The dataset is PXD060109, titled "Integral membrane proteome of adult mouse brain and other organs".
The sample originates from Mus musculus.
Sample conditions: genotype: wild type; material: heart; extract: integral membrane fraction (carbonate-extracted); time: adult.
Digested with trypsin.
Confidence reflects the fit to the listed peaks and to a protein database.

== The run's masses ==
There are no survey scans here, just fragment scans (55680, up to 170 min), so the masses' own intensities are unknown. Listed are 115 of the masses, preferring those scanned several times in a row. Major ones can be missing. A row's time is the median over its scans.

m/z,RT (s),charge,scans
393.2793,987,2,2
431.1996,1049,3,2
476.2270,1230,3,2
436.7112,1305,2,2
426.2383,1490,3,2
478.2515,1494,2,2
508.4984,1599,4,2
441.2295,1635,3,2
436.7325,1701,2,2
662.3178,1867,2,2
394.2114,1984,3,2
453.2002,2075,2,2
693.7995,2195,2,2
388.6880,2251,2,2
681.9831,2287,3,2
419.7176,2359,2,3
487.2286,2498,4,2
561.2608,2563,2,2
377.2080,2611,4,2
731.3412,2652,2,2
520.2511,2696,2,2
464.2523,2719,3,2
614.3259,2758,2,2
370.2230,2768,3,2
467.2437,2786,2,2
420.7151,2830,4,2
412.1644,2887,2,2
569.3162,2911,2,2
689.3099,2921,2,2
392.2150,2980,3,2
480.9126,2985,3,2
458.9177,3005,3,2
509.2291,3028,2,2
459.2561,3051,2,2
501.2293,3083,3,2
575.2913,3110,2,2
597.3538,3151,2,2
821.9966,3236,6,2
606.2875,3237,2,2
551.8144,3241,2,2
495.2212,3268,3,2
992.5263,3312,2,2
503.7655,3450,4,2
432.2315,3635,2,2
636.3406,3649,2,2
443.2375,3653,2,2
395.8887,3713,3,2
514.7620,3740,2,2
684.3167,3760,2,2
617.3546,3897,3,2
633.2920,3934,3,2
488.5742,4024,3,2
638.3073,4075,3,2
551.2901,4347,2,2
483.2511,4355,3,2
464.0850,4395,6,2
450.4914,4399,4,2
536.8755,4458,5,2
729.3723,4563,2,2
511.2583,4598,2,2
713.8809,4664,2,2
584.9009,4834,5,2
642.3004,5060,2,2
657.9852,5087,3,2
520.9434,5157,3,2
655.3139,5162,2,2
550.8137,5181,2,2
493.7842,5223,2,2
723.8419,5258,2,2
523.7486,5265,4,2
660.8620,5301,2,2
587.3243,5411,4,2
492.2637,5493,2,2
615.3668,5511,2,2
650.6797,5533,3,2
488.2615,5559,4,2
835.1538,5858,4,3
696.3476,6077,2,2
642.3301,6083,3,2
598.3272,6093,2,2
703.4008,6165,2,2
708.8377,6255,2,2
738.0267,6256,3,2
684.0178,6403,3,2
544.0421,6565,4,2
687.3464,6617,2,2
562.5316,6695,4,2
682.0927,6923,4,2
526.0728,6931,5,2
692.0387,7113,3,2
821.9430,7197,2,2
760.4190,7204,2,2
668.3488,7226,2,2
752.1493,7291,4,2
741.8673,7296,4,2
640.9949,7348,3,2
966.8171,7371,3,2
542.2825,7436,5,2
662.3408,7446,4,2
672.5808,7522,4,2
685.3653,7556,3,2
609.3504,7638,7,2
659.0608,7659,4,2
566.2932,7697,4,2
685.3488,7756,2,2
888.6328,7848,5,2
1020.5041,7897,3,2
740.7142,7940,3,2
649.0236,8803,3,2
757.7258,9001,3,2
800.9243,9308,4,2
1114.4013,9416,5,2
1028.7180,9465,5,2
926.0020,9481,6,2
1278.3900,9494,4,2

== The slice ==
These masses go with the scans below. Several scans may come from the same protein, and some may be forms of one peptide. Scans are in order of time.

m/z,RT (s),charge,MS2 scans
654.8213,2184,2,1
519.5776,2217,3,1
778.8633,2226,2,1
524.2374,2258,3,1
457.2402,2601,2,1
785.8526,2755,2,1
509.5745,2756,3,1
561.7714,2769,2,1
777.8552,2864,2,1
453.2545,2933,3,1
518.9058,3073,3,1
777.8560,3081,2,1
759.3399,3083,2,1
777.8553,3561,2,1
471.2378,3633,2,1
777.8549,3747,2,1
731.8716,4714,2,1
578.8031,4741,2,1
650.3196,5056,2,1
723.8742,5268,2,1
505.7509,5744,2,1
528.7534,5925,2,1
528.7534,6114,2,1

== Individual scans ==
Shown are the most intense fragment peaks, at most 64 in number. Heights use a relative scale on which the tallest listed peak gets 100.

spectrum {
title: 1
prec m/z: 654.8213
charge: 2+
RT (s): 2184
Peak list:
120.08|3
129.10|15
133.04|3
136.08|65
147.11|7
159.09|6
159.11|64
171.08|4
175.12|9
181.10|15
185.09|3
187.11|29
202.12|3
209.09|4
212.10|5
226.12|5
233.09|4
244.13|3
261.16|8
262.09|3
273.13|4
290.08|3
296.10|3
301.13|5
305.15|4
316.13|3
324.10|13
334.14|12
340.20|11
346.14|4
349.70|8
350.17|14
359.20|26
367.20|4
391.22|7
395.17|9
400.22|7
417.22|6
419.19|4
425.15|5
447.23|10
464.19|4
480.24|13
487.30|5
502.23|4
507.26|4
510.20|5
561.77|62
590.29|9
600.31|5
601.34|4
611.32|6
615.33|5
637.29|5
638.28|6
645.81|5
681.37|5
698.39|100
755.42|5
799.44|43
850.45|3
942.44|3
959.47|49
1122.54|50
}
Labelled peaks: 175.12 y1 +R, 359.20 y3 +PS, 487.30 y4 +K, 601.34 y5 +N, 698.39 y6 +P, 349.70 y6^2, 799.44 y7 +T, 400.22 y7^2, 959.47 y8 +C[+57.0215], 480.24 y8^2, 1122.54 y9 +Y, 561.77 y9^2, 187.11 b2 +SV, 350.17 b3 +Y, 510.20 b4 +C[+57.0215], 681.37 y6-NH3, 391.22 y7-H2O^2, 942.44 y8-NH3, 159.11 a2, 645.81 p-H2O^2, 185.09 int PS, 212.10 int PN, 262.09 int C[+57.0215]T, 296.10 int YC[+57.0215]-CO, 324.10 int YC[+57.0215], 340.20 int PNK, 425.15 int YC[+57.0215]T, 133.04 Imm-C(cam), 136.08 Imm-Y
Possible identities: {"SVYC[+57.0215]TPNKPSR": "99%"}
Source protein: Sarcoplasmic/endoplasmic reticulum calcium ATPase 2 (Atp2a2, O55143)

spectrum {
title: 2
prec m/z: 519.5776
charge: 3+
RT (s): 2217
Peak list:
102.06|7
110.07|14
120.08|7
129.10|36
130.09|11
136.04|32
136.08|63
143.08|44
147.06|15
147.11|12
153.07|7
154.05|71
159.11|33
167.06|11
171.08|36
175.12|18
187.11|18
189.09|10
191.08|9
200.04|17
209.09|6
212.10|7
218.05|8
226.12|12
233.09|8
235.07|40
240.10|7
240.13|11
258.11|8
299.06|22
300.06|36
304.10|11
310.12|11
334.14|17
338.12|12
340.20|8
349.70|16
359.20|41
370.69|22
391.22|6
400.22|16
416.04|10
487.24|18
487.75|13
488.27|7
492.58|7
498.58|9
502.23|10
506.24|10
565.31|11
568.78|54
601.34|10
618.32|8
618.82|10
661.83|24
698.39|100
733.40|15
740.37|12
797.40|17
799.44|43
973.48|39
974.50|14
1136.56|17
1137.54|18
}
Compared with scan 1, this peptide measures about 248.08 Da heavier. The peaks in common include scan 1's y1, y3, y5, y6, y6^2, y7 and y7^2.
Labelled peaks: 175.12 y1 +R, 359.20 y3 +PS, 601.34 y5 +NK, 698.39 y6 +P, 349.70 y6^2, 799.44 y7 +T, 400.22 y7^2, 973.48 y8 +C[+71.0371], 1136.56 y9 +Y, 568.78 y9^2, 618.32 y10^2 +V, 661.83 y11^2 +S, 235.07 b2 +SM[+15.9949], 391.22 y7-H2O^2, 171.08 b2-CH4SO, 258.11 b3-CH4SO, 304.10 b3-H2O, 340.20 int PNK, 136.08 Imm-Y, 618.82 y10^2 M+1
Possible identities: {"SM[+15.9949]SVYC[+71.0371]TPNKPSR": "90%"}
Source protein: Sarcoplasmic/endoplasmic reticulum calcium ATPase 2 (Atp2a2, O55143)

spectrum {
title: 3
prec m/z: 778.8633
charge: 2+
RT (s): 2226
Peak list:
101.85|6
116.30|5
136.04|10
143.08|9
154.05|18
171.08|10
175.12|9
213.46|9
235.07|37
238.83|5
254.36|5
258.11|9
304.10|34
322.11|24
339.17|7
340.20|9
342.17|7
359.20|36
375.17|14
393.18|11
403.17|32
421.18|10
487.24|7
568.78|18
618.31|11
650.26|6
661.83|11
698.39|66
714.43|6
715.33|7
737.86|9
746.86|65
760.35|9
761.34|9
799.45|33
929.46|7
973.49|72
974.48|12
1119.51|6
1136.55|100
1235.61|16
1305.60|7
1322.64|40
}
Same neutral mass as scan 2, at another charge and at about the same time. Shared peaks include that scan's y3, y6, y7, y8, y9, y9^2, y10^2 and y11^2.
Labelled peaks: 175.12 y1 +R, 359.20 y3 +PS, 698.39 y6 +PNK, 799.45 y7 +T, 973.49 y8 +C[+71.0371], 487.24 y8^2, 1136.55 y9 +Y, 568.78 y9^2, 1235.61 y10 +V, 618.31 y10^2, 1322.64 y11 +S, 661.83 y11^2, 235.07 b2 +SM[+15.9949], 322.11 b3 +S, 421.18 b4 +V, 342.17 y3-NH3, 171.08 b2-CH4SO, 258.11 b3-CH4SO, 304.10 b3-H2O, 403.17 b4-H2O, 393.18 a4, 746.86 p-CH4SO^2, 340.20 int PNK
Possible identities: {"SM[+15.9949]SVYC[+71.0371]TPNKPSR": "90%"}
Source protein: Sarcoplasmic/endoplasmic reticulum calcium ATPase 2 (Atp2a2, O55143)

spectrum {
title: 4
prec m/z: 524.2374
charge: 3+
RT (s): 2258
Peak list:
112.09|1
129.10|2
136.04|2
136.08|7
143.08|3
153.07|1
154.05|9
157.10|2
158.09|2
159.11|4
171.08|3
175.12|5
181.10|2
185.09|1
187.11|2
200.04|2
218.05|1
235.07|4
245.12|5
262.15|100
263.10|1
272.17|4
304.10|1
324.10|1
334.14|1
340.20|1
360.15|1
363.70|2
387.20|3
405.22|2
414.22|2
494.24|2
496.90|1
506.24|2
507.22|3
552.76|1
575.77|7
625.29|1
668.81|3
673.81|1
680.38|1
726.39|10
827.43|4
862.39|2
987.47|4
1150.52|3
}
Against scan 3, the neutral mass is about 13.98 Da heavier. Shared peaks include that scan's b2 and y1. Shifted by that mass, divided by the ion's charge: scan 3's y8 to 987.47, y8^2 to 494.24, y9 to 1150.52, y9^2 to 575.77, y10^2 to 625.29.
Labelled peaks: 175.12 y1 +R, 387.20 y3 +PS[+27.9949], 726.39 y6 +PNK, 363.70 y6^2, 827.43 y7 +T, 414.22 y7^2, 987.47 y8 +C[+57.0215], 494.24 y8^2, 1150.52 y9 +Y, 575.77 y9^2, 625.29 y10^2 +V, 668.81 y11^2 +S, 235.07 b2 +SM[+15.9949], 158.09 y1-NH3, 405.22 y7-H2O^2, 171.08 b2-CH4SO, 304.10 b3-H2O, 334.14 int M[+15.9949]SV, 340.20 int PNK, 112.09 Imm-R-NH3, 136.08 Imm-Y
Possible identities: {"SM[+15.9949]SVYC[+57.0215]TPNKPS[+27.9949]R": "90%"}
Source protein: Sarcoplasmic/endoplasmic reticulum calcium ATPase 2 (Atp2a2, O55143)

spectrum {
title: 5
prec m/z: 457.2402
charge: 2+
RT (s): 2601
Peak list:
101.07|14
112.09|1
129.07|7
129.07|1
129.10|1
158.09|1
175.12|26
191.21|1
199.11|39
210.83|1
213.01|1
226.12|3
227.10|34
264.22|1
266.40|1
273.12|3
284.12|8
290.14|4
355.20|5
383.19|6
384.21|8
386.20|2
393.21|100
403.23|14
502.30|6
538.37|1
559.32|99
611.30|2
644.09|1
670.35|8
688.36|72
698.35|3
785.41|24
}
Labelled peaks: 175.12 y1 +R, 290.14 y2 +D, 403.23 y3 +I, 502.30 y4 +V, 559.32 y5 +G, 688.36 y6 +E, 785.41 y7 +P, 393.21 y7^2, 129.07 b2 +GA, 226.12 b3 +P, 158.09 y1-NH3, 273.12 y2-NH3, 386.20 y3-NH3, 670.35 y6-H2O, 384.21 y7-H2O^2, 101.07 a2, 199.11 int PE-CO, 227.10 int PE, 284.12 int PEG, 383.19 int PEGV, 611.30 int PEGVID, 112.09 Imm-R-NH3
Possible identities: {"GAPEGVIDR": "99%"}
Source protein: Sarcoplasmic/endoplasmic reticulum calcium ATPase 2 (Atp2a2, O55143) (or a close relative)

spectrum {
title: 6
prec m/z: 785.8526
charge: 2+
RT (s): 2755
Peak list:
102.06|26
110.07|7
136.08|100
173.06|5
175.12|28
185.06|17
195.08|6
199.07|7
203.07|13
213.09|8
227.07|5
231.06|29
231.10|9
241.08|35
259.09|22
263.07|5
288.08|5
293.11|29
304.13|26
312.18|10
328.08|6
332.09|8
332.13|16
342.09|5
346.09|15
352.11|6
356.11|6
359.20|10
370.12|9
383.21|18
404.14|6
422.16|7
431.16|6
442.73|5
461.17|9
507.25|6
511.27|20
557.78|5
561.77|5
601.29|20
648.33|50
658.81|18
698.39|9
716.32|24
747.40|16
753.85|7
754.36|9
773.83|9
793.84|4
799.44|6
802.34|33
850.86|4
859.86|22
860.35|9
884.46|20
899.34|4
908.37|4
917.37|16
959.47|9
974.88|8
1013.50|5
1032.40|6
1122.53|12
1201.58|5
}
Labelled peaks: 175.12 y1 +R, 359.20 y3 +PS, 698.39 y6 +PNK, 799.44 y7 +T, 959.47 y8 +C[+57.0215], 1122.53 y9 +Y, 561.77 y9^2, 263.07 b2 +S[+27.9949]M[+15.9949], 199.07 b2-CH4SO, 332.09 b3-H2O, 431.16 b4-H2O, 753.85 p-CH4SO^2, 136.08 Imm-Y, 754.36 p-CH4SO^2 M+1
Possible identities: {"S[+27.9949]M[+15.9949]SVYC[+57.0215]TPNKPSR": "50%", "[+27.9949]-SM[+15.9949]SVYC[+57.0215]TPNKPSR": "20%", "anything else": "30%"}
Too few site-determining ions to place the modification firmly.
Source protein: Sarcoplasmic/endoplasmic reticulum calcium ATPase 2 (Atp2a2, O55143), if the peptide is right

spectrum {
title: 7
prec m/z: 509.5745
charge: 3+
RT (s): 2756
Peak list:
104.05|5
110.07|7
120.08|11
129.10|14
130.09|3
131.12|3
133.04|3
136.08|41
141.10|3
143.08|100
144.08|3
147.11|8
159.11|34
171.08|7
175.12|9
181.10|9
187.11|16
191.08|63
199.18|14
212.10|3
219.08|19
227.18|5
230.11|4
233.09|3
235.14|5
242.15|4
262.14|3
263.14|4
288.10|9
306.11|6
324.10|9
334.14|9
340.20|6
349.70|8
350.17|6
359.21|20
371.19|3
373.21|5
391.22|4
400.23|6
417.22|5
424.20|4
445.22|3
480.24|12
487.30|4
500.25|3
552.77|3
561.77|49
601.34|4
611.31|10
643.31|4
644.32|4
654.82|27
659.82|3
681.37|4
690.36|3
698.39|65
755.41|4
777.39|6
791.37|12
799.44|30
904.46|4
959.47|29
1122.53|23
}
Compared with scan 1, this peptide measures about 218.07 Da heavier. Recurring here: that scan's y6, y6^2, y7, y7^2, y8, y8^2, y9 and y9^2.
Labelled peaks: 175.12 y1 +R, 359.21 y3 +PS, 487.30 y4 +K, 601.34 y5 +N, 698.39 y6 +P, 349.70 y6^2, 799.44 y7 +T, 400.23 y7^2, 959.47 y8 +C[+57.0215], 480.24 y8^2, 1122.53 y9 +Y, 561.77 y9^2, 611.31 y10^2 +V, 654.82 y11^2 +S, 219.08 b2 +SM, 306.11 b3 +S, 681.37 y6-NH3, 391.22 y7-H2O^2, 552.77 y9-H2O^2, 288.10 b3-H2O, 191.08 a2, 159.11 int SV-CO, 187.11 int SV, 212.10 int PN, 235.14 int VY-CO, 263.14 int VY, 324.10 int YC[+57.0215], 340.20 int PNK, 104.05 Imm-M, 133.04 Imm-C(cam), 136.08 Imm-Y
Possible identities: {"SMSVYC[+57.0215]TPNKPSR": "99%"}
Source protein: Sarcoplasmic/endoplasmic reticulum calcium ATPase 2 (Atp2a2, O55143)

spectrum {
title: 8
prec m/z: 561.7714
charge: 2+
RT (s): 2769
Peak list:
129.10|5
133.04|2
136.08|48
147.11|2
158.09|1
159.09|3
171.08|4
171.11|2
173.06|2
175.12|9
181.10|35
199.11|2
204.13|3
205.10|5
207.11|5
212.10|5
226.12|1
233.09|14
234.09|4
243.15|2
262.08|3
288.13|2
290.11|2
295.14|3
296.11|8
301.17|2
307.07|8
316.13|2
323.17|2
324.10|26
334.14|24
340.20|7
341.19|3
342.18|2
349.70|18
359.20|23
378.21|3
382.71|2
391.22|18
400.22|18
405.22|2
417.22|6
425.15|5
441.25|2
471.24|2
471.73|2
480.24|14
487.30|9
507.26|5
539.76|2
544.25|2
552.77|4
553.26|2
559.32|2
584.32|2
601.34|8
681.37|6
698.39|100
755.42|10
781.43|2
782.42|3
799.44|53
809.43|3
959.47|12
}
Against scan 1, this peptide measures about 186.10 Da lighter. The peaks in common include scan 1's y4, y5, y6, y6^2, y7, y7^2, y8 and y8^2. Moved by the same mass: that scan's b4 to 324.10 (b2 here).
Labelled peaks: 175.12 y1 +R, 359.20 y3 +PS, 487.30 y4 +K, 601.34 y5 +N, 301.17 y5^2, 698.39 y6 +P, 349.70 y6^2, 799.44 y7 +T, 400.22 y7^2, 959.47 y8 +C[+57.0215], 480.24 y8^2, 324.10 b2 +YC[+57.0215], 425.15 b3 +T, 158.09 y1-NH3, 341.19 y3-H2O, 342.18 y3-NH3, 584.32 y5-NH3, 681.37 y6-NH3, 781.43 y7-H2O, 782.42 y7-NH3, 391.22 y7-H2O^2, 471.24 y8-H2O^2, 471.73 y8-NH3^2, 296.11 a2, 552.77 p-H2O^2, 553.26 p-NH3^2, 171.11 int TP-CO, 181.10 int TP-H2O, 199.11 int TP, 212.10 int PN, 234.09 int C[+57.0215]T-CO, 243.15 int NK, 262.08 int C[+57.0215]T, 340.20 int PNK, 441.25 int TPNK, 133.04 Imm-C(cam), 136.08 Imm-Y
Possible identities: {"YC[+57.0215]TPNKPSR": "99%"}
Source protein: Sarcoplasmic/endoplasmic reticulum calcium ATPase 2 (Atp2a2, O55143)

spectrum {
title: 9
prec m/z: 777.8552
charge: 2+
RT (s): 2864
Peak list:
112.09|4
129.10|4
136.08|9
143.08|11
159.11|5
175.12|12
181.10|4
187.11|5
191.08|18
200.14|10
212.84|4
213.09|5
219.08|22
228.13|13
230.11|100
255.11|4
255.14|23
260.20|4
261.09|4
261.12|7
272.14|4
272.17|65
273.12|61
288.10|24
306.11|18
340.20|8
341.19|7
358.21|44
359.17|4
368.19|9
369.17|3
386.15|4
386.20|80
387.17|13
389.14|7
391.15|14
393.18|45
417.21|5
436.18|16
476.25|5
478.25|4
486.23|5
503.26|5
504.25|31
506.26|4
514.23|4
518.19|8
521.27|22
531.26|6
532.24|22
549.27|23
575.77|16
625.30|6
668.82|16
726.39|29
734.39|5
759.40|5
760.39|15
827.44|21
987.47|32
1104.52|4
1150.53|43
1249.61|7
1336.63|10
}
Against scan 4, the neutral mass is about 15.99 Da lighter. The peaks in common include scan 4's y1, y6, y7, y8, y9, y9^2, y10^2 and y11^2. Moved by the same mass: scan 4's b2 to 219.08.
Labelled peaks: 175.12 y1 +R, 726.39 y6, 827.44 y7 +T, 987.47 y8 +C[+57.0215], 1150.53 y9 +Y, 575.77 y9^2, 1249.61 y10 +V, 625.30 y10^2, 1336.63 y11 +S, 668.82 y11^2, 219.08 b2 +SM, 306.11 b3 +S, 273.12 y2-NH3, 288.10 b3-H2O, 387.17 b4-H2O, 191.08 a2, 340.20 int PNK, 112.09 Imm-R-NH3, 136.08 Imm-Y
Possible identities: {"SMSVYC[+57.0215]TPNKPS[+27.9949]R": "85%", "anything else": "15%"}
Source protein: Sarcoplasmic/endoplasmic reticulum calcium ATPase 2 (Atp2a2, O55143)

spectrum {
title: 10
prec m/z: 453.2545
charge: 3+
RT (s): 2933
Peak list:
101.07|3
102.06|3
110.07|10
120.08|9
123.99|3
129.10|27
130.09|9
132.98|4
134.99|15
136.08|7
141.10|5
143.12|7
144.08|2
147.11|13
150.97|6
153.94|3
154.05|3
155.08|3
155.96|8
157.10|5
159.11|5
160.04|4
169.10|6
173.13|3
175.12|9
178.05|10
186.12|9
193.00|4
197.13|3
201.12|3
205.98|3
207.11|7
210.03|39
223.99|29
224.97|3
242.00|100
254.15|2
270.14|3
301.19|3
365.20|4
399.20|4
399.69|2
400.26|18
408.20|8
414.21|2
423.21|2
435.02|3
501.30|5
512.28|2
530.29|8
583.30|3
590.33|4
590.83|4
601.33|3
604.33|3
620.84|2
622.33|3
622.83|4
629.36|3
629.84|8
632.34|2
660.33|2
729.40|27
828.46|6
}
Labelled peaks: 147.11 y1 +K, 400.26 y4 +PGV, 501.30 y5 +T, 632.34 y6 +M, 729.40 y7 +P, 365.20 y7^2, 828.46 y8 +V, 601.33 y11^2 +STK[+57.0215], 629.84 y12^2 +G, 157.10 b2 +VG, 530.29 b5 +STK[+57.0215], 629.36 b6 +V, 130.09 y1-NH3, 620.84 y12-H2O^2, 512.28 b5-H2O, 129.10 a2, 254.15 int PGV
Possible identities: {"VGSTK[+57.0215]VPMTPGVK": "70%", "anything else": "30%"}
Source protein: Sarcoplasmic/endoplasmic reticulum calcium ATPase 2 (Atp2a2, O55143), if the peptide is right

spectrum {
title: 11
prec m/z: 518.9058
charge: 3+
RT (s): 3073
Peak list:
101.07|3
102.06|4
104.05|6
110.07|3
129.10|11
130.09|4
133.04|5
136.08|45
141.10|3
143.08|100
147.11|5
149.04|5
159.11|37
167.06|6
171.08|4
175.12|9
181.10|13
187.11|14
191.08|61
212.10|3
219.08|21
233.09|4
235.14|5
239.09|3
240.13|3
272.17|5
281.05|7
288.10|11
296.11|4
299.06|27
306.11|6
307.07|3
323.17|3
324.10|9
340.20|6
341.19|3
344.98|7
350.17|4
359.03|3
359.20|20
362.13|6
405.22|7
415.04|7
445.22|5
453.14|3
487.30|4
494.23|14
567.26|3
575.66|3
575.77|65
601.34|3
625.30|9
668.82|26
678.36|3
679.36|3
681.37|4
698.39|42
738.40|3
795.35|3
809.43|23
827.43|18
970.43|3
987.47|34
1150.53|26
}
The same neutral mass as scan 9, at another charge, but 3 min later. A modification may sit on another residue here, which would move the fragments between the two sites. The peaks in common include scan 9's b3, y1, y7, y8, y9, y9^2, y10^2 and y11^2.
Labelled peaks: 175.12 y1 +R, 359.20 y3 +PS, 487.30 y4 +K, 601.34 y5 +N, 698.39 y6 +P, 827.43 y7 +T[+27.9949], 987.47 y8 +C[+57.0215], 494.23 y8^2, 1150.53 y9 +Y, 575.77 y9^2, 625.30 y10^2 +V, 668.82 y11^2 +S, 219.08 b2 +SM, 306.11 b3 +S, 341.19 y3-H2O, 235.14 y4-H2O^2, 681.37 y6-NH3, 809.43 y7-H2O, 405.22 y7-H2O^2, 970.43 y8-NH3, 567.26 y9-NH3^2, 288.10 b3-H2O, 191.08 a2, 159.11 int SV-CO, 187.11 int SV, 212.10 int PN, 296.11 int YC[+57.0215]-CO, 324.10 int YC[+57.0215], 340.20 int PNK, 350.17 int SVY, 453.14 int YC[+57.0215]T[+27.9949], 104.05 Imm-M, 133.04 Imm-C(cam), 136.08 Imm-Y
Possible identities: {"SMSVYC[+57.0215]T[+27.9949]PNKPSR": "90%"}
Source protein: Sarcoplasmic/endoplasmic reticulum calcium ATPase 2 (Atp2a2, O55143)

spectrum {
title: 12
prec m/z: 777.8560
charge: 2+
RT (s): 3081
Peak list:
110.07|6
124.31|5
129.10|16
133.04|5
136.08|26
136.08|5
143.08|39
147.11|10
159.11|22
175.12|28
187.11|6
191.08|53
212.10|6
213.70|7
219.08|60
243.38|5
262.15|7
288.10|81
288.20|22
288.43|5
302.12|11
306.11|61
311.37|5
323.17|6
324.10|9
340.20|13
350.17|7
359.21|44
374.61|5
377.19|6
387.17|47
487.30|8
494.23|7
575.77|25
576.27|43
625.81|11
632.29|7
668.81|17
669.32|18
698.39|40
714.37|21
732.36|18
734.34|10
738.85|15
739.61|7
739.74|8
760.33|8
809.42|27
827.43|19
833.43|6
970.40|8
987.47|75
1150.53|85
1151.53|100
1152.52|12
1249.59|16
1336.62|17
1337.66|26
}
Same precursor as scan 9, but 4 min later. A modification may sit on another residue here, which would move the fragments between the two sites. The peaks in common include that scan's y1, y7, y8, y9, y9^2, y10, y11 and y11^2.
Labelled peaks: 175.12 y1 +R, 262.15 y2 +S, 359.21 y3 +P, 487.30 y4 +K, 698.39 y6 +PN, 827.43 y7 +T[+27.9949], 987.47 y8 +C[+57.0215], 494.23 y8^2, 1150.53 y9 +Y, 575.77 y9^2, 1249.59 y10 +V, 1336.62 y11 +S, 668.81 y11^2, 734.34 y12^2 +M, 219.08 b2 +SM, 306.11 b3 +S, 809.42 y7-H2O, 288.10 b3-H2O, 387.17 b4-H2O, 191.08 a2, 159.11 int SV-CO, 187.11 int SV, 212.10 int PN, 324.10 int YC[+57.0215], 340.20 int PNK, 350.17 int SVY, 133.04 Imm-C(cam), 136.08 Imm-Y, 669.32 y11^2 M+1, 1151.53 y9 M+1
Possible identities: {"SMSVYC[+57.0215]T[+27.9949]PNKPSR": "90%"}
Source protein: Sarcoplasmic/endoplasmic reticulum calcium ATPase 2 (Atp2a2, O55143)

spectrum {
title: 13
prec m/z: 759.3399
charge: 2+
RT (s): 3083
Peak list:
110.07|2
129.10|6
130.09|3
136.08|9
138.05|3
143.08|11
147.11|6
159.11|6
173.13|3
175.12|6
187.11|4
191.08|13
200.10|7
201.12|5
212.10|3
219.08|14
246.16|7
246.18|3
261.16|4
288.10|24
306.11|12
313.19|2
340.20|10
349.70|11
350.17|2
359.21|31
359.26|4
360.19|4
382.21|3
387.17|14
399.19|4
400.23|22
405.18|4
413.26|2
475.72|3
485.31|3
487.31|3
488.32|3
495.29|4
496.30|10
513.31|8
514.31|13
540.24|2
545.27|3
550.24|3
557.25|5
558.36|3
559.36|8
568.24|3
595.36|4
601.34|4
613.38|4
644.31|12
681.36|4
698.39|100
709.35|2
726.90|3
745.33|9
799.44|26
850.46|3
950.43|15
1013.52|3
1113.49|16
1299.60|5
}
Against scan 7, the neutral mass is about 9.04 Da lighter. The peaks in common include scan 7's b3, y1, y3, y5, y6, y6^2, y7 and y7^2. Moved by the same mass, divided by the ion's charge: scan 7's y8 to 950.43, y8^2 to 475.72, y9 to 1113.49, y9^2 to 557.25.
Labelled peaks: 175.12 y1 +R, 359.21 y3 +PS, 601.34 y5 +NK, 698.39 y6 +P, 349.70 y6^2, 799.44 y7 +T, 400.23 y7^2, 950.43 y8 +C[+47.9847], 475.72 y8^2, 1113.49 y9 +Y, 557.25 y9^2, 1299.60 y11 +SV, 219.08 b2 +SM, 306.11 b3 +S, 405.18 b4 +V, 568.24 b5 +Y, 681.36 y6-NH3, 288.10 b3-H2O, 387.17 b4-H2O, 550.24 b5-H2O, 191.08 a2, 159.11 int SV-CO, 187.11 int SV, 212.10 int PN, 313.19 int KPS, 340.20 int PNK, 350.17 int SVY, 136.08 Imm-Y
Possible identities: {"SMSVYC[+47.9847]TPNKPSR": "90%"}
Source protein: Sarcoplasmic/endoplasmic reticulum calcium ATPase 2 (Atp2a2, O55143)

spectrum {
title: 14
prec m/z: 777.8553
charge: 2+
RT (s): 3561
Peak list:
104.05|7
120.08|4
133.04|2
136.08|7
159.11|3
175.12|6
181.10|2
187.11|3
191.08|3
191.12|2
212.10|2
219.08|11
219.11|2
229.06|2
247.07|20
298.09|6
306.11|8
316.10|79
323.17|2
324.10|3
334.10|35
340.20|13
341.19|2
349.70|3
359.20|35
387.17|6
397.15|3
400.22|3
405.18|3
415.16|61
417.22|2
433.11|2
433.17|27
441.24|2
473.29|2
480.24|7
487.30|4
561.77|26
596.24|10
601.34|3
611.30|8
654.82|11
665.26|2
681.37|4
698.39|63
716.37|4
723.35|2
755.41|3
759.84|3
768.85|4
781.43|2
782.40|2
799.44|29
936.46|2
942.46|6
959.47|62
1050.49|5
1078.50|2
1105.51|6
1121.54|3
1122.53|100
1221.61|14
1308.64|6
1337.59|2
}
The same neutral mass as scan 11, at another charge, but 8 min later. A modification may sit on another residue here, which would move the fragments between the two sites. The peaks in common include that scan's y1, y3, y4, y5 and y6.
Labelled peaks: 175.12 y1 +R, 359.20 y3 +PS, 487.30 y4 +K, 601.34 y5 +N, 698.39 y6 +P, 349.70 y6^2, 799.44 y7 +T, 400.22 y7^2, 959.47 y8 +C[+57.0215], 480.24 y8^2, 1122.53 y9 +Y, 561.77 y9^2, 1221.61 y10 +V, 611.30 y10^2, 1308.64 y11 +S, 654.82 y11^2, 247.07 b2 +[+27.9949]-SM, 334.10 b3 +S, 433.17 b4 +V, 596.24 b5 +Y, 341.19 y3-H2O, 681.37 y6-NH3, 781.43 y7-H2O, 1105.51 y9-NH3, 229.06 b2-H2O, 316.10 b3-H2O, 415.16 b4-H2O, 219.08 a2, 306.11 a3, 405.18 a4, 768.85 p-H2O^2, 159.11 int SV-CO, 187.11 int SV, 212.10 int PN, 324.10 int YC[+57.0215], 340.20 int PNK, 441.24 int TPNK, 104.05 Imm-M, 133.04 Imm-C(cam), 136.08 Imm-Y
Possible identities: {"[+27.9949]-SMSVYC[+57.0215]TPNKPSR": "85%", "anything else": "15%"}
Source protein: Sarcoplasmic/endoplasmic reticulum calcium ATPase 2 (Atp2a2, O55143)

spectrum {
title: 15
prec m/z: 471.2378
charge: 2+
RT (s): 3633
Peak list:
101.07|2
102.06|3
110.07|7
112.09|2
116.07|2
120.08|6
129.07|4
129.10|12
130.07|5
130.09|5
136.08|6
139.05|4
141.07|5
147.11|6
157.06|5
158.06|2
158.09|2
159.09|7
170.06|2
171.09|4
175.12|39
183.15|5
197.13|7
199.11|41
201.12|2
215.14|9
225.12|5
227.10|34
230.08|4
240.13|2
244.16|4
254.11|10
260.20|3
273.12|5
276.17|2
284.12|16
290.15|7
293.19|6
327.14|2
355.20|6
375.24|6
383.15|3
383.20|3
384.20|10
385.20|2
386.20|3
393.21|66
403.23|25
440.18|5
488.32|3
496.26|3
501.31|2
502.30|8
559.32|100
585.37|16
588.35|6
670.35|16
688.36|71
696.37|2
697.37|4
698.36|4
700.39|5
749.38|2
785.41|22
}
Against scan 5, this peptide measures about 28.00 Da heavier. The peaks in common include that scan's y1, y2, y3, y4, y5, y6, y7 and y7^2. Moved by the same mass: that scan's b2 to 157.06, b3 to 254.11.
Labelled peaks: 175.12 y1 +R, 290.15 y2 +D, 403.23 y3 +I, 502.30 y4 +V, 559.32 y5 +G, 688.36 y6 +E, 785.41 y7 +P, 393.21 y7^2, 157.06 b2 +[+27.9949]-GA, 254.11 b3 +P, 440.18 b5 +EG, 158.09 y1-NH3, 273.12 y2-NH3, 386.20 y3-NH3, 670.35 y6-H2O, 384.20 y7-H2O^2, 139.05 b2-H2O, 129.07 a2, 199.11 int PE-CO, 227.10 int PE, 284.12 int PEG, 102.06 Imm-E, 112.09 Imm-R-NH3
Possible identities: {"[+27.9949]-GAPEGVIDR": "85%", "anything else": "15%"}
Source protein: Sarcoplasmic/endoplasmic reticulum calcium ATPase 2 (Atp2a2, O55143) (or a close relative)

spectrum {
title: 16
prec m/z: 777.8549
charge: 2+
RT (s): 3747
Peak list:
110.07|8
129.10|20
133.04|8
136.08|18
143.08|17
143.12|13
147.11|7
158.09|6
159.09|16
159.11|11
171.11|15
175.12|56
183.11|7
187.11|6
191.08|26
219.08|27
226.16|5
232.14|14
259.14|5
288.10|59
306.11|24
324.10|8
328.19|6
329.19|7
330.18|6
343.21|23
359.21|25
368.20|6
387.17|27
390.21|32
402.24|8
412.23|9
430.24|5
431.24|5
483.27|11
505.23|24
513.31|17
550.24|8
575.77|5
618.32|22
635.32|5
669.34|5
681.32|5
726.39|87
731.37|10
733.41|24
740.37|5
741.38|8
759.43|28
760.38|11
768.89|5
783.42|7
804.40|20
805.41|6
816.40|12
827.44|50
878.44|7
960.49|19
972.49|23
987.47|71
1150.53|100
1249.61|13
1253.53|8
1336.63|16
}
Same neutral mass as scan 11, at another charge, but 11 min later. A modification may sit on another residue here, which would move the fragments between the two sites. The peaks in common include that scan's b2, b3, y1, y7, y8, y9 and y9^2.
Labelled peaks: 175.12 y1 +R, 726.39 y6, 827.44 y7 +T, 987.47 y8 +C[+57.0215], 1150.53 y9 +Y, 575.77 y9^2, 1336.63 y11 +SV, 219.08 b2 +SM, 306.11 b3 +S, 158.09 y1-NH3, 288.10 b3-H2O, 387.17 b4-H2O, 550.24 b5-H2O, 191.08 a2, 159.11 int SV-CO, 187.11 int SV, 324.10 int YC[+57.0215], 368.20 int PNK[+27.9949], 133.04 Imm-C(cam), 136.08 Imm-Y
Possible identities: {"SMSVYC[+57.0215]TPNK[+27.9949]PSR": "80%", "SMSVYC[+57.0215]TPNKPS[+27.9949]R": "10%"}
Too few site-determining ions to place the modification firmly.
Source protein: Sarcoplasmic/endoplasmic reticulum calcium ATPase 2 (Atp2a2, O55143)

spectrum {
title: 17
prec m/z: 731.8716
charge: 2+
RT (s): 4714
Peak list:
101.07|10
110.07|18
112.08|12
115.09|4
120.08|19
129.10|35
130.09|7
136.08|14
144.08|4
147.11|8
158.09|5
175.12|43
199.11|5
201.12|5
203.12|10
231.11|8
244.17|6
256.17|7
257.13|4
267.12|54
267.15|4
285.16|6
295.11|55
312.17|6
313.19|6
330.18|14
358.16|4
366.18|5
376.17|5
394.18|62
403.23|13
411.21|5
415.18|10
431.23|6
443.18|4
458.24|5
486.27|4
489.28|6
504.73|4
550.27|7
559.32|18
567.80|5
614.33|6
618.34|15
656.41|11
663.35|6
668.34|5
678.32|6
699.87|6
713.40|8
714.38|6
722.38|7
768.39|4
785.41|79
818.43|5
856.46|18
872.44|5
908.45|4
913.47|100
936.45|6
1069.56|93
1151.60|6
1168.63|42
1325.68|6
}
Relative to scan 15, this peptide measures about 521.27 Da heavier. Recurring here: that scan's y1, y3, y5 and y7. Moved by the same mass: that scan's b2 to 678.32 (b6 here).
Labelled peaks: 175.12 y1 +R, 403.23 y3 +ID, 559.32 y5 +GV, 785.41 y7 +PE, 856.46 y8 +A, 913.47 y9 +G, 1069.56 y10 +K[+27.9949], 1168.63 y11 +V, 295.11 b2 +M[+15.9949]F, 394.18 b3 +V, 550.27 b4 +K[+27.9949], 678.32 b6 +GA, 158.09 y1-NH3, 768.39 y7-NH3, 1151.60 y11-NH3, 231.11 b2-CH4SO, 330.18 b3-CH4SO, 376.17 b3-H2O, 486.27 b4-CH4SO, 614.33 b6-CH4SO, 267.12 a2, 366.18 a3, 699.87 p-CH4SO^2, 256.17 int VK[+27.9949], 285.16 int K[+27.9949]GA, 313.19 int VK[+27.9949]G, 120.08 Imm-F
Possible identities: {"M[+15.9949]FVK[+27.9949]GAPEGVIDR": "90%"}
Source protein: Sarcoplasmic/endoplasmic reticulum calcium ATPase 2 (Atp2a2, O55143) (or a close relative)

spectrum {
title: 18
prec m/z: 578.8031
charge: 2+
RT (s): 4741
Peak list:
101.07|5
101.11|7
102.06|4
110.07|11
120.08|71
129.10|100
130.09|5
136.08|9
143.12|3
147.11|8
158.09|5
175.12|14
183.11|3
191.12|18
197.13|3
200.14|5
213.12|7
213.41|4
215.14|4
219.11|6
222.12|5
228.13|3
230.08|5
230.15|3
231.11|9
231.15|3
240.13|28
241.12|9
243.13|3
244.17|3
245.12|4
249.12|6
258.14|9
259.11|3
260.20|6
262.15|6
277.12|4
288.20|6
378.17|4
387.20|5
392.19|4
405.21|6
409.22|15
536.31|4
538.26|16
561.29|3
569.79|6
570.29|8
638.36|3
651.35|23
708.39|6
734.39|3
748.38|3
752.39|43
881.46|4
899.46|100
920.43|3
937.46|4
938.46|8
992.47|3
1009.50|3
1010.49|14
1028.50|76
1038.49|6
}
Labelled peaks: 175.12 y1 +R, 262.15 y2 +S, 409.22 y3 +F, 538.26 y4 +E, 651.35 y5 +L, 752.39 y6 +T, 899.46 y7 +F, 1028.50 y8 +E, 258.14 b2 +KE, 405.21 b3 +F, 748.38 b6 +TLE, 158.09 y1-NH3, 245.12 y2-NH3, 392.19 y3-NH3, 734.39 y6-H2O, 881.46 y7-H2O, 1010.49 y8-H2O, 240.13 b2-H2O, 241.12 b2-NH3, 387.20 b3-H2O, 101.11 a1, 230.15 a2, 569.79 p-H2O^2, 570.29 p-NH3^2, 197.13 int TL-H2O, 215.14 int TL, 231.11 int FT-H2O, 243.13 int LE, 249.12 int FT, 259.11 int EF-H2O, 277.12 int EF, 378.17 int EFT, 102.06 Imm-E, 120.08 Imm-F
Possible identities: {"KEFTLEFSR": "99%"}
Source protein: Sarcoplasmic/endoplasmic reticulum calcium ATPase 2 (Atp2a2, O55143) (or a close relative)

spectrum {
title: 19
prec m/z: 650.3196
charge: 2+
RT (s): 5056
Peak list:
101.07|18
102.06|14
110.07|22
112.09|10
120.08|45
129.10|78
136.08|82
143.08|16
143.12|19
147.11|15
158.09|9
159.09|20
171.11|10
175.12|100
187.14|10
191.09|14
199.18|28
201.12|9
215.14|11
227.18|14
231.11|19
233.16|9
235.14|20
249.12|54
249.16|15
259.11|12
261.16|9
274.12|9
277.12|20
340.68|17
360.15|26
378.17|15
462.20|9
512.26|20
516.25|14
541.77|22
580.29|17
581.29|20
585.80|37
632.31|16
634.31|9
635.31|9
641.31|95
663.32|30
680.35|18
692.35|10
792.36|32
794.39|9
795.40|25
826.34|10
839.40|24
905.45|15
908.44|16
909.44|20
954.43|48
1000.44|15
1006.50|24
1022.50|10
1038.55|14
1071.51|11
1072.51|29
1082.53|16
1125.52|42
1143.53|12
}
Labelled peaks: 175.12 y1 +R, 680.35 y5, 340.68 y5^2, 512.26 y8^2 +TLE, 585.80 y9^2 +F, 277.12 b2 +EF, 378.17 b3 +T, 1125.52 b9, 158.09 y1-NH3, 516.25 y4-NH3, 663.32 y5-NH3, 792.36 y6-NH3, 905.45 y7-NH3, 1006.50 y8-NH3, 259.11 b2-H2O, 360.15 b3-H2O, 102.06 a1, 249.12 a2, 641.31 p-H2O^2, 187.14 int TL-CO, 215.14 int TL, 112.09 Imm-R-NH3, 120.08 Imm-F
Possible identities: {"EFTLEFSRDR": "99%"}
Source protein: Sarcoplasmic/endoplasmic reticulum calcium ATPase 2 (Atp2a2, O55143) (or a close relative)

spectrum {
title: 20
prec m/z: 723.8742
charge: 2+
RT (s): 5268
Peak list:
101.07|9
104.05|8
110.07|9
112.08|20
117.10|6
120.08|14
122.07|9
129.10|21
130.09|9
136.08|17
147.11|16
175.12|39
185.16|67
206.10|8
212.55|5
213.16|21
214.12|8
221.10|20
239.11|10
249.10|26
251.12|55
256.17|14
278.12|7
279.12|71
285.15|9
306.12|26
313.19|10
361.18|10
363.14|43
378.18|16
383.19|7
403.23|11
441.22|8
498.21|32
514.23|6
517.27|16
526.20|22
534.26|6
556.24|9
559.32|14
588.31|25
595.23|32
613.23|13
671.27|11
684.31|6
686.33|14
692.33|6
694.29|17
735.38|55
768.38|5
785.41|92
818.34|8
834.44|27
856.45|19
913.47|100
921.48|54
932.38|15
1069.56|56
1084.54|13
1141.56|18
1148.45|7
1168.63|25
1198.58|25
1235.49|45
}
Compared with scan 17, this peptide measures about 15.99 Da lighter. The peaks in common include scan 17's y1, y3, y5, y7, y8, y9, y10 and y11. Moved by the same mass: that scan's b2 to 279.12, b3 to 378.18.
Labelled peaks: 175.12 y1 +R, 403.23 y3 +ID, 559.32 y5 +GV, 785.41 y7 +PE, 856.45 y8 +A, 913.47 y9 +G, 1069.56 y10 +K[+27.9949], 1168.63 y11 +V, 279.12 b2 +MF, 378.18 b3 +V, 768.38 y7-NH3, 251.12 a2, 285.15 int K[+27.9949]GA, 313.19 int VK[+27.9949]G, 383.19 int PEGV, 104.05 Imm-M, 120.08 Imm-F
Possible identities: {"MFVK[+27.9949]GAPEGVIDR": "90%"}
Source protein: Sarcoplasmic/endoplasmic reticulum calcium ATPase 2 (Atp2a2, O55143) (or a close relative)

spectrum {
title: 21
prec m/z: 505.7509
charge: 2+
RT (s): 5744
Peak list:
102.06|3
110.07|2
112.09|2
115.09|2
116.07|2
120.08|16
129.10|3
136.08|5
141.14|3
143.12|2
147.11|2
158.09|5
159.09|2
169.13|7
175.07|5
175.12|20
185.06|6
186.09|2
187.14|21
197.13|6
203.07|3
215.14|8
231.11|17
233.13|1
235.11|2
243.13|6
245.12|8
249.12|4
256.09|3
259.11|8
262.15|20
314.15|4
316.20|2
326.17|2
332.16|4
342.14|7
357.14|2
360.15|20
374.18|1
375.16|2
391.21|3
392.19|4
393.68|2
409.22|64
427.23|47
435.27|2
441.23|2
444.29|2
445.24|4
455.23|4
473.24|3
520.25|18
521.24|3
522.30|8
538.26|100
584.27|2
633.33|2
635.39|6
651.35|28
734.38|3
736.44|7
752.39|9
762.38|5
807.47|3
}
Compared with scan 18, this peptide measures about 146.10 Da lighter. The peaks in common include scan 18's y1, y2, y3, y4, y5 and y6. Moved by the same mass: that scan's b3 to 259.11 (b2 here).
Labelled peaks: 175.12 y1 +R, 262.15 y2 +S, 409.22 y3 +F, 538.26 y4 +E, 651.35 y5 +L, 326.17 y5^2, 752.39 y6 +T, 259.11 b2 +E[-18.0106]F, 360.15 b3 +T, 473.24 b4 +L, 158.09 y1-NH3, 245.12 y2-NH3, 391.21 y3-H2O, 392.19 y3-NH3, 520.25 y4-H2O, 521.24 y4-NH3, 633.33 y5-H2O, 734.38 y6-H2O, 441.23 y7-H2O^2, 342.14 b3-H2O, 455.23 b4-H2O, 584.27 b5-H2O, 231.11 a2, 332.16 a3, 445.24 a4, 187.14 int TL-CO, 197.13 int TL-H2O, 215.14 int TL, 235.11 int FS, 243.13 int LE, 249.12 int FT, 102.06 Imm-E, 112.09 Imm-R-NH3, 120.08 Imm-F
Possible identities: {"E[-18.0106]FTLEFSR": "65%", "EFT[-18.0106]LEFSR": "15%", "anything else": "20%"}
Too few site-determining ions to place the modification firmly.
Source protein: Sarcoplasmic/endoplasmic reticulum calcium ATPase 2 (Atp2a2, O55143) (or a close relative), if the peptide is right

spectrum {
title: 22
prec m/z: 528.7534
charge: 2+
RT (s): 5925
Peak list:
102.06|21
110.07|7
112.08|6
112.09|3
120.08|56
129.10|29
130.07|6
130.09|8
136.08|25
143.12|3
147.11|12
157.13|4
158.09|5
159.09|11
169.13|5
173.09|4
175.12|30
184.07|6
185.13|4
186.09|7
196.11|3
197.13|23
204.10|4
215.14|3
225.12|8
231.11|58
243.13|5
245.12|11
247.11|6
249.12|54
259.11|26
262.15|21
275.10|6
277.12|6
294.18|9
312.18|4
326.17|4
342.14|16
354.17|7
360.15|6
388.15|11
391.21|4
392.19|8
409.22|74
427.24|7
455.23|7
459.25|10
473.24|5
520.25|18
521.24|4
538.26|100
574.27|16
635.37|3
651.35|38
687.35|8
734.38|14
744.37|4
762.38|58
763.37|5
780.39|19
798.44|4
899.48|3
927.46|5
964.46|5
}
Against scan 18, this peptide measures about 100.10 Da lighter. Recurring here: that scan's y1, y2, y3, y4 and y5.
Labelled peaks: 175.12 y1 +R, 262.15 y2 +S, 409.22 y3 +F, 538.26 y4 +E, 651.35 y5 +L, 326.17 y5^2, 780.39 y6 +T[+27.9949], 927.46 y7 +F, 277.12 b2 +EF, 158.09 y1-NH3, 245.12 y2-NH3, 391.21 y3-H2O, 392.19 y3-NH3, 520.25 y4-H2O, 521.24 y4-NH3, 762.38 y6-H2O, 455.23 y7-H2O^2, 259.11 b2-H2O, 388.15 b3-H2O, 102.06 a1, 249.12 a2, 215.14 int T[+27.9949]L-CO, 225.12 int T[+27.9949]L-H2O, 243.13 int T[+27.9949]L, 112.09 Imm-R-NH3, 120.08 Imm-F
Possible identities: {"EFT[+27.9949]LEFSR": "90%"}
Source protein: Sarcoplasmic/endoplasmic reticulum calcium ATPase 2 (Atp2a2, O55143) (or a close relative)

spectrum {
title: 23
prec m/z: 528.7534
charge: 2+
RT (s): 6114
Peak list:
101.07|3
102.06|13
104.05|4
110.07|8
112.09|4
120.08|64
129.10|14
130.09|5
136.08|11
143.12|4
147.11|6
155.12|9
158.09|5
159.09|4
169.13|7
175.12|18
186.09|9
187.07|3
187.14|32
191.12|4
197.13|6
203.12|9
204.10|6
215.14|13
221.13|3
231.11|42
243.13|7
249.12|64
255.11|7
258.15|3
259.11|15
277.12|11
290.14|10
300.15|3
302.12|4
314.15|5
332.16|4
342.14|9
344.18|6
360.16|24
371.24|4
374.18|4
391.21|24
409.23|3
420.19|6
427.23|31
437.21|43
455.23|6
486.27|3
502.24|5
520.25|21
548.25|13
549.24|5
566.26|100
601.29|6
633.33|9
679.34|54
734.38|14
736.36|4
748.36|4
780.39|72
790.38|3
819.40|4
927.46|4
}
The same precursor as scan 22, but 3 min later. A modification may sit on another residue here, which would move the fragments between the two sites. The peaks in common include that scan's b2, y1, y6 and y7.
Labelled peaks: 175.12 y1 +R, 290.14 y2 +S[+27.9949], 437.21 y3 +F, 566.26 y4 +E, 679.34 y5 +L, 780.39 y6 +T, 927.46 y7 +F, 277.12 b2 +EF, 158.09 y1-NH3, 420.19 y3-NH3, 548.25 y4-H2O, 455.23 y7-H2O^2, 259.11 b2-H2O, 360.16 b3-H2O, 102.06 a1, 249.12 a2, 187.14 int TL-CO, 197.13 int TL-H2O, 215.14 int TL, 243.13 int LE, 344.18 int TLE, 112.09 Imm-R-NH3, 120.08 Imm-F
Possible identities: {"EFTLEFS[+27.9949]R": "90%"}
Source protein: Sarcoplasmic/endoplasmic reticulum calcium ATPase 2 (Atp2a2, O55143) (or a close relative)

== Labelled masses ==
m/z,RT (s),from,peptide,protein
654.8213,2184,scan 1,SVYC[+57.0215]TPNKPSR,Atp2a2
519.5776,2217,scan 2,SM[+15.9949]SVYC[+71.0371]TPNKPSR,Atp2a2
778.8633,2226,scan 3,SM[+15.9949]SVYC[+71.0371]TPNKPSR,Atp2a2
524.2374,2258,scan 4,SM[+15.9949]SVYC[+57.0215]TPNKPS[+27.9949]R,Atp2a2
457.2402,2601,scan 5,GAPEGVIDR,Atp2a2 (or a close relative)
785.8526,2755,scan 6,S[+27.9949]M[+15.9949]SVYC[+57.0215]TPNKPSR (only a guess),"Atp2a2, if the peptide is right"
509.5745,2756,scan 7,SMSVYC[+57.0215]TPNKPSR,Atp2a2
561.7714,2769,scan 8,YC[+57.0215]TPNKPSR,Atp2a2
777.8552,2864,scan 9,SMSVYC[+57.0215]TPNKPS[+27.9949]R,Atp2a2
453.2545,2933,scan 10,VGSTK[+57.0215]VPMTPGVK (uncertain),"Atp2a2, if the peptide is right"
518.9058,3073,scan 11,SMSVYC[+57.0215]T[+27.9949]PNKPSR,Atp2a2
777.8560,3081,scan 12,SMSVYC[+57.0215]T[+27.9949]PNKPSR,Atp2a2
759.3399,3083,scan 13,SMSVYC[+47.9847]TPNKPSR,Atp2a2
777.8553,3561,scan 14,[+27.9949]-SMSVYC[+57.0215]TPNKPSR,Atp2a2
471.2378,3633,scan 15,[+27.9949]-GAPEGVIDR,Atp2a2 (or a close relative)
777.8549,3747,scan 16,SMSVYC[+57.0215]TPNK[+27.9949]PSR (site uncertain),Atp2a2
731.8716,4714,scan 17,M[+15.9949]FVK[+27.9949]GAPEGVIDR,Atp2a2 (or a close relative)
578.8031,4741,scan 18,KEFTLEFSR,Atp2a2 (or a close relative)
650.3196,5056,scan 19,EFTLEFSRDR,Atp2a2 (or a close relative)
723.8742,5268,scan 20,MFVK[+27.9949]GAPEGVIDR,Atp2a2 (or a close relative)
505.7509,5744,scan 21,E[-18.0106]FTLEFSR (uncertain),"Atp2a2 (or a close relative), if the peptide is right"
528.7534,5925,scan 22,EFT[+27.9949]LEFSR,Atp2a2 (or a close relative)
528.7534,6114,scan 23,EFTLEFS[+27.9949]R,Atp2a2 (or a close relative)

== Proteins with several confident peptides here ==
- Scans 1, 2, 3, 4, 5, 7, 8, 9, 11, 12, 13, 14, 15, 16, 17, 18, 19, 20, 22 and 23: 8 peptides of Sarcoplasmic/endoplasmic reticulum calcium ATPase 2 (Atp2a2, O55143). These scans cover residues 481-491, 493-505 and 511-523 of its 1044 residues. 5 of the peptides could also come from a close relative. Scans 6, 10 and 21 may belong here too.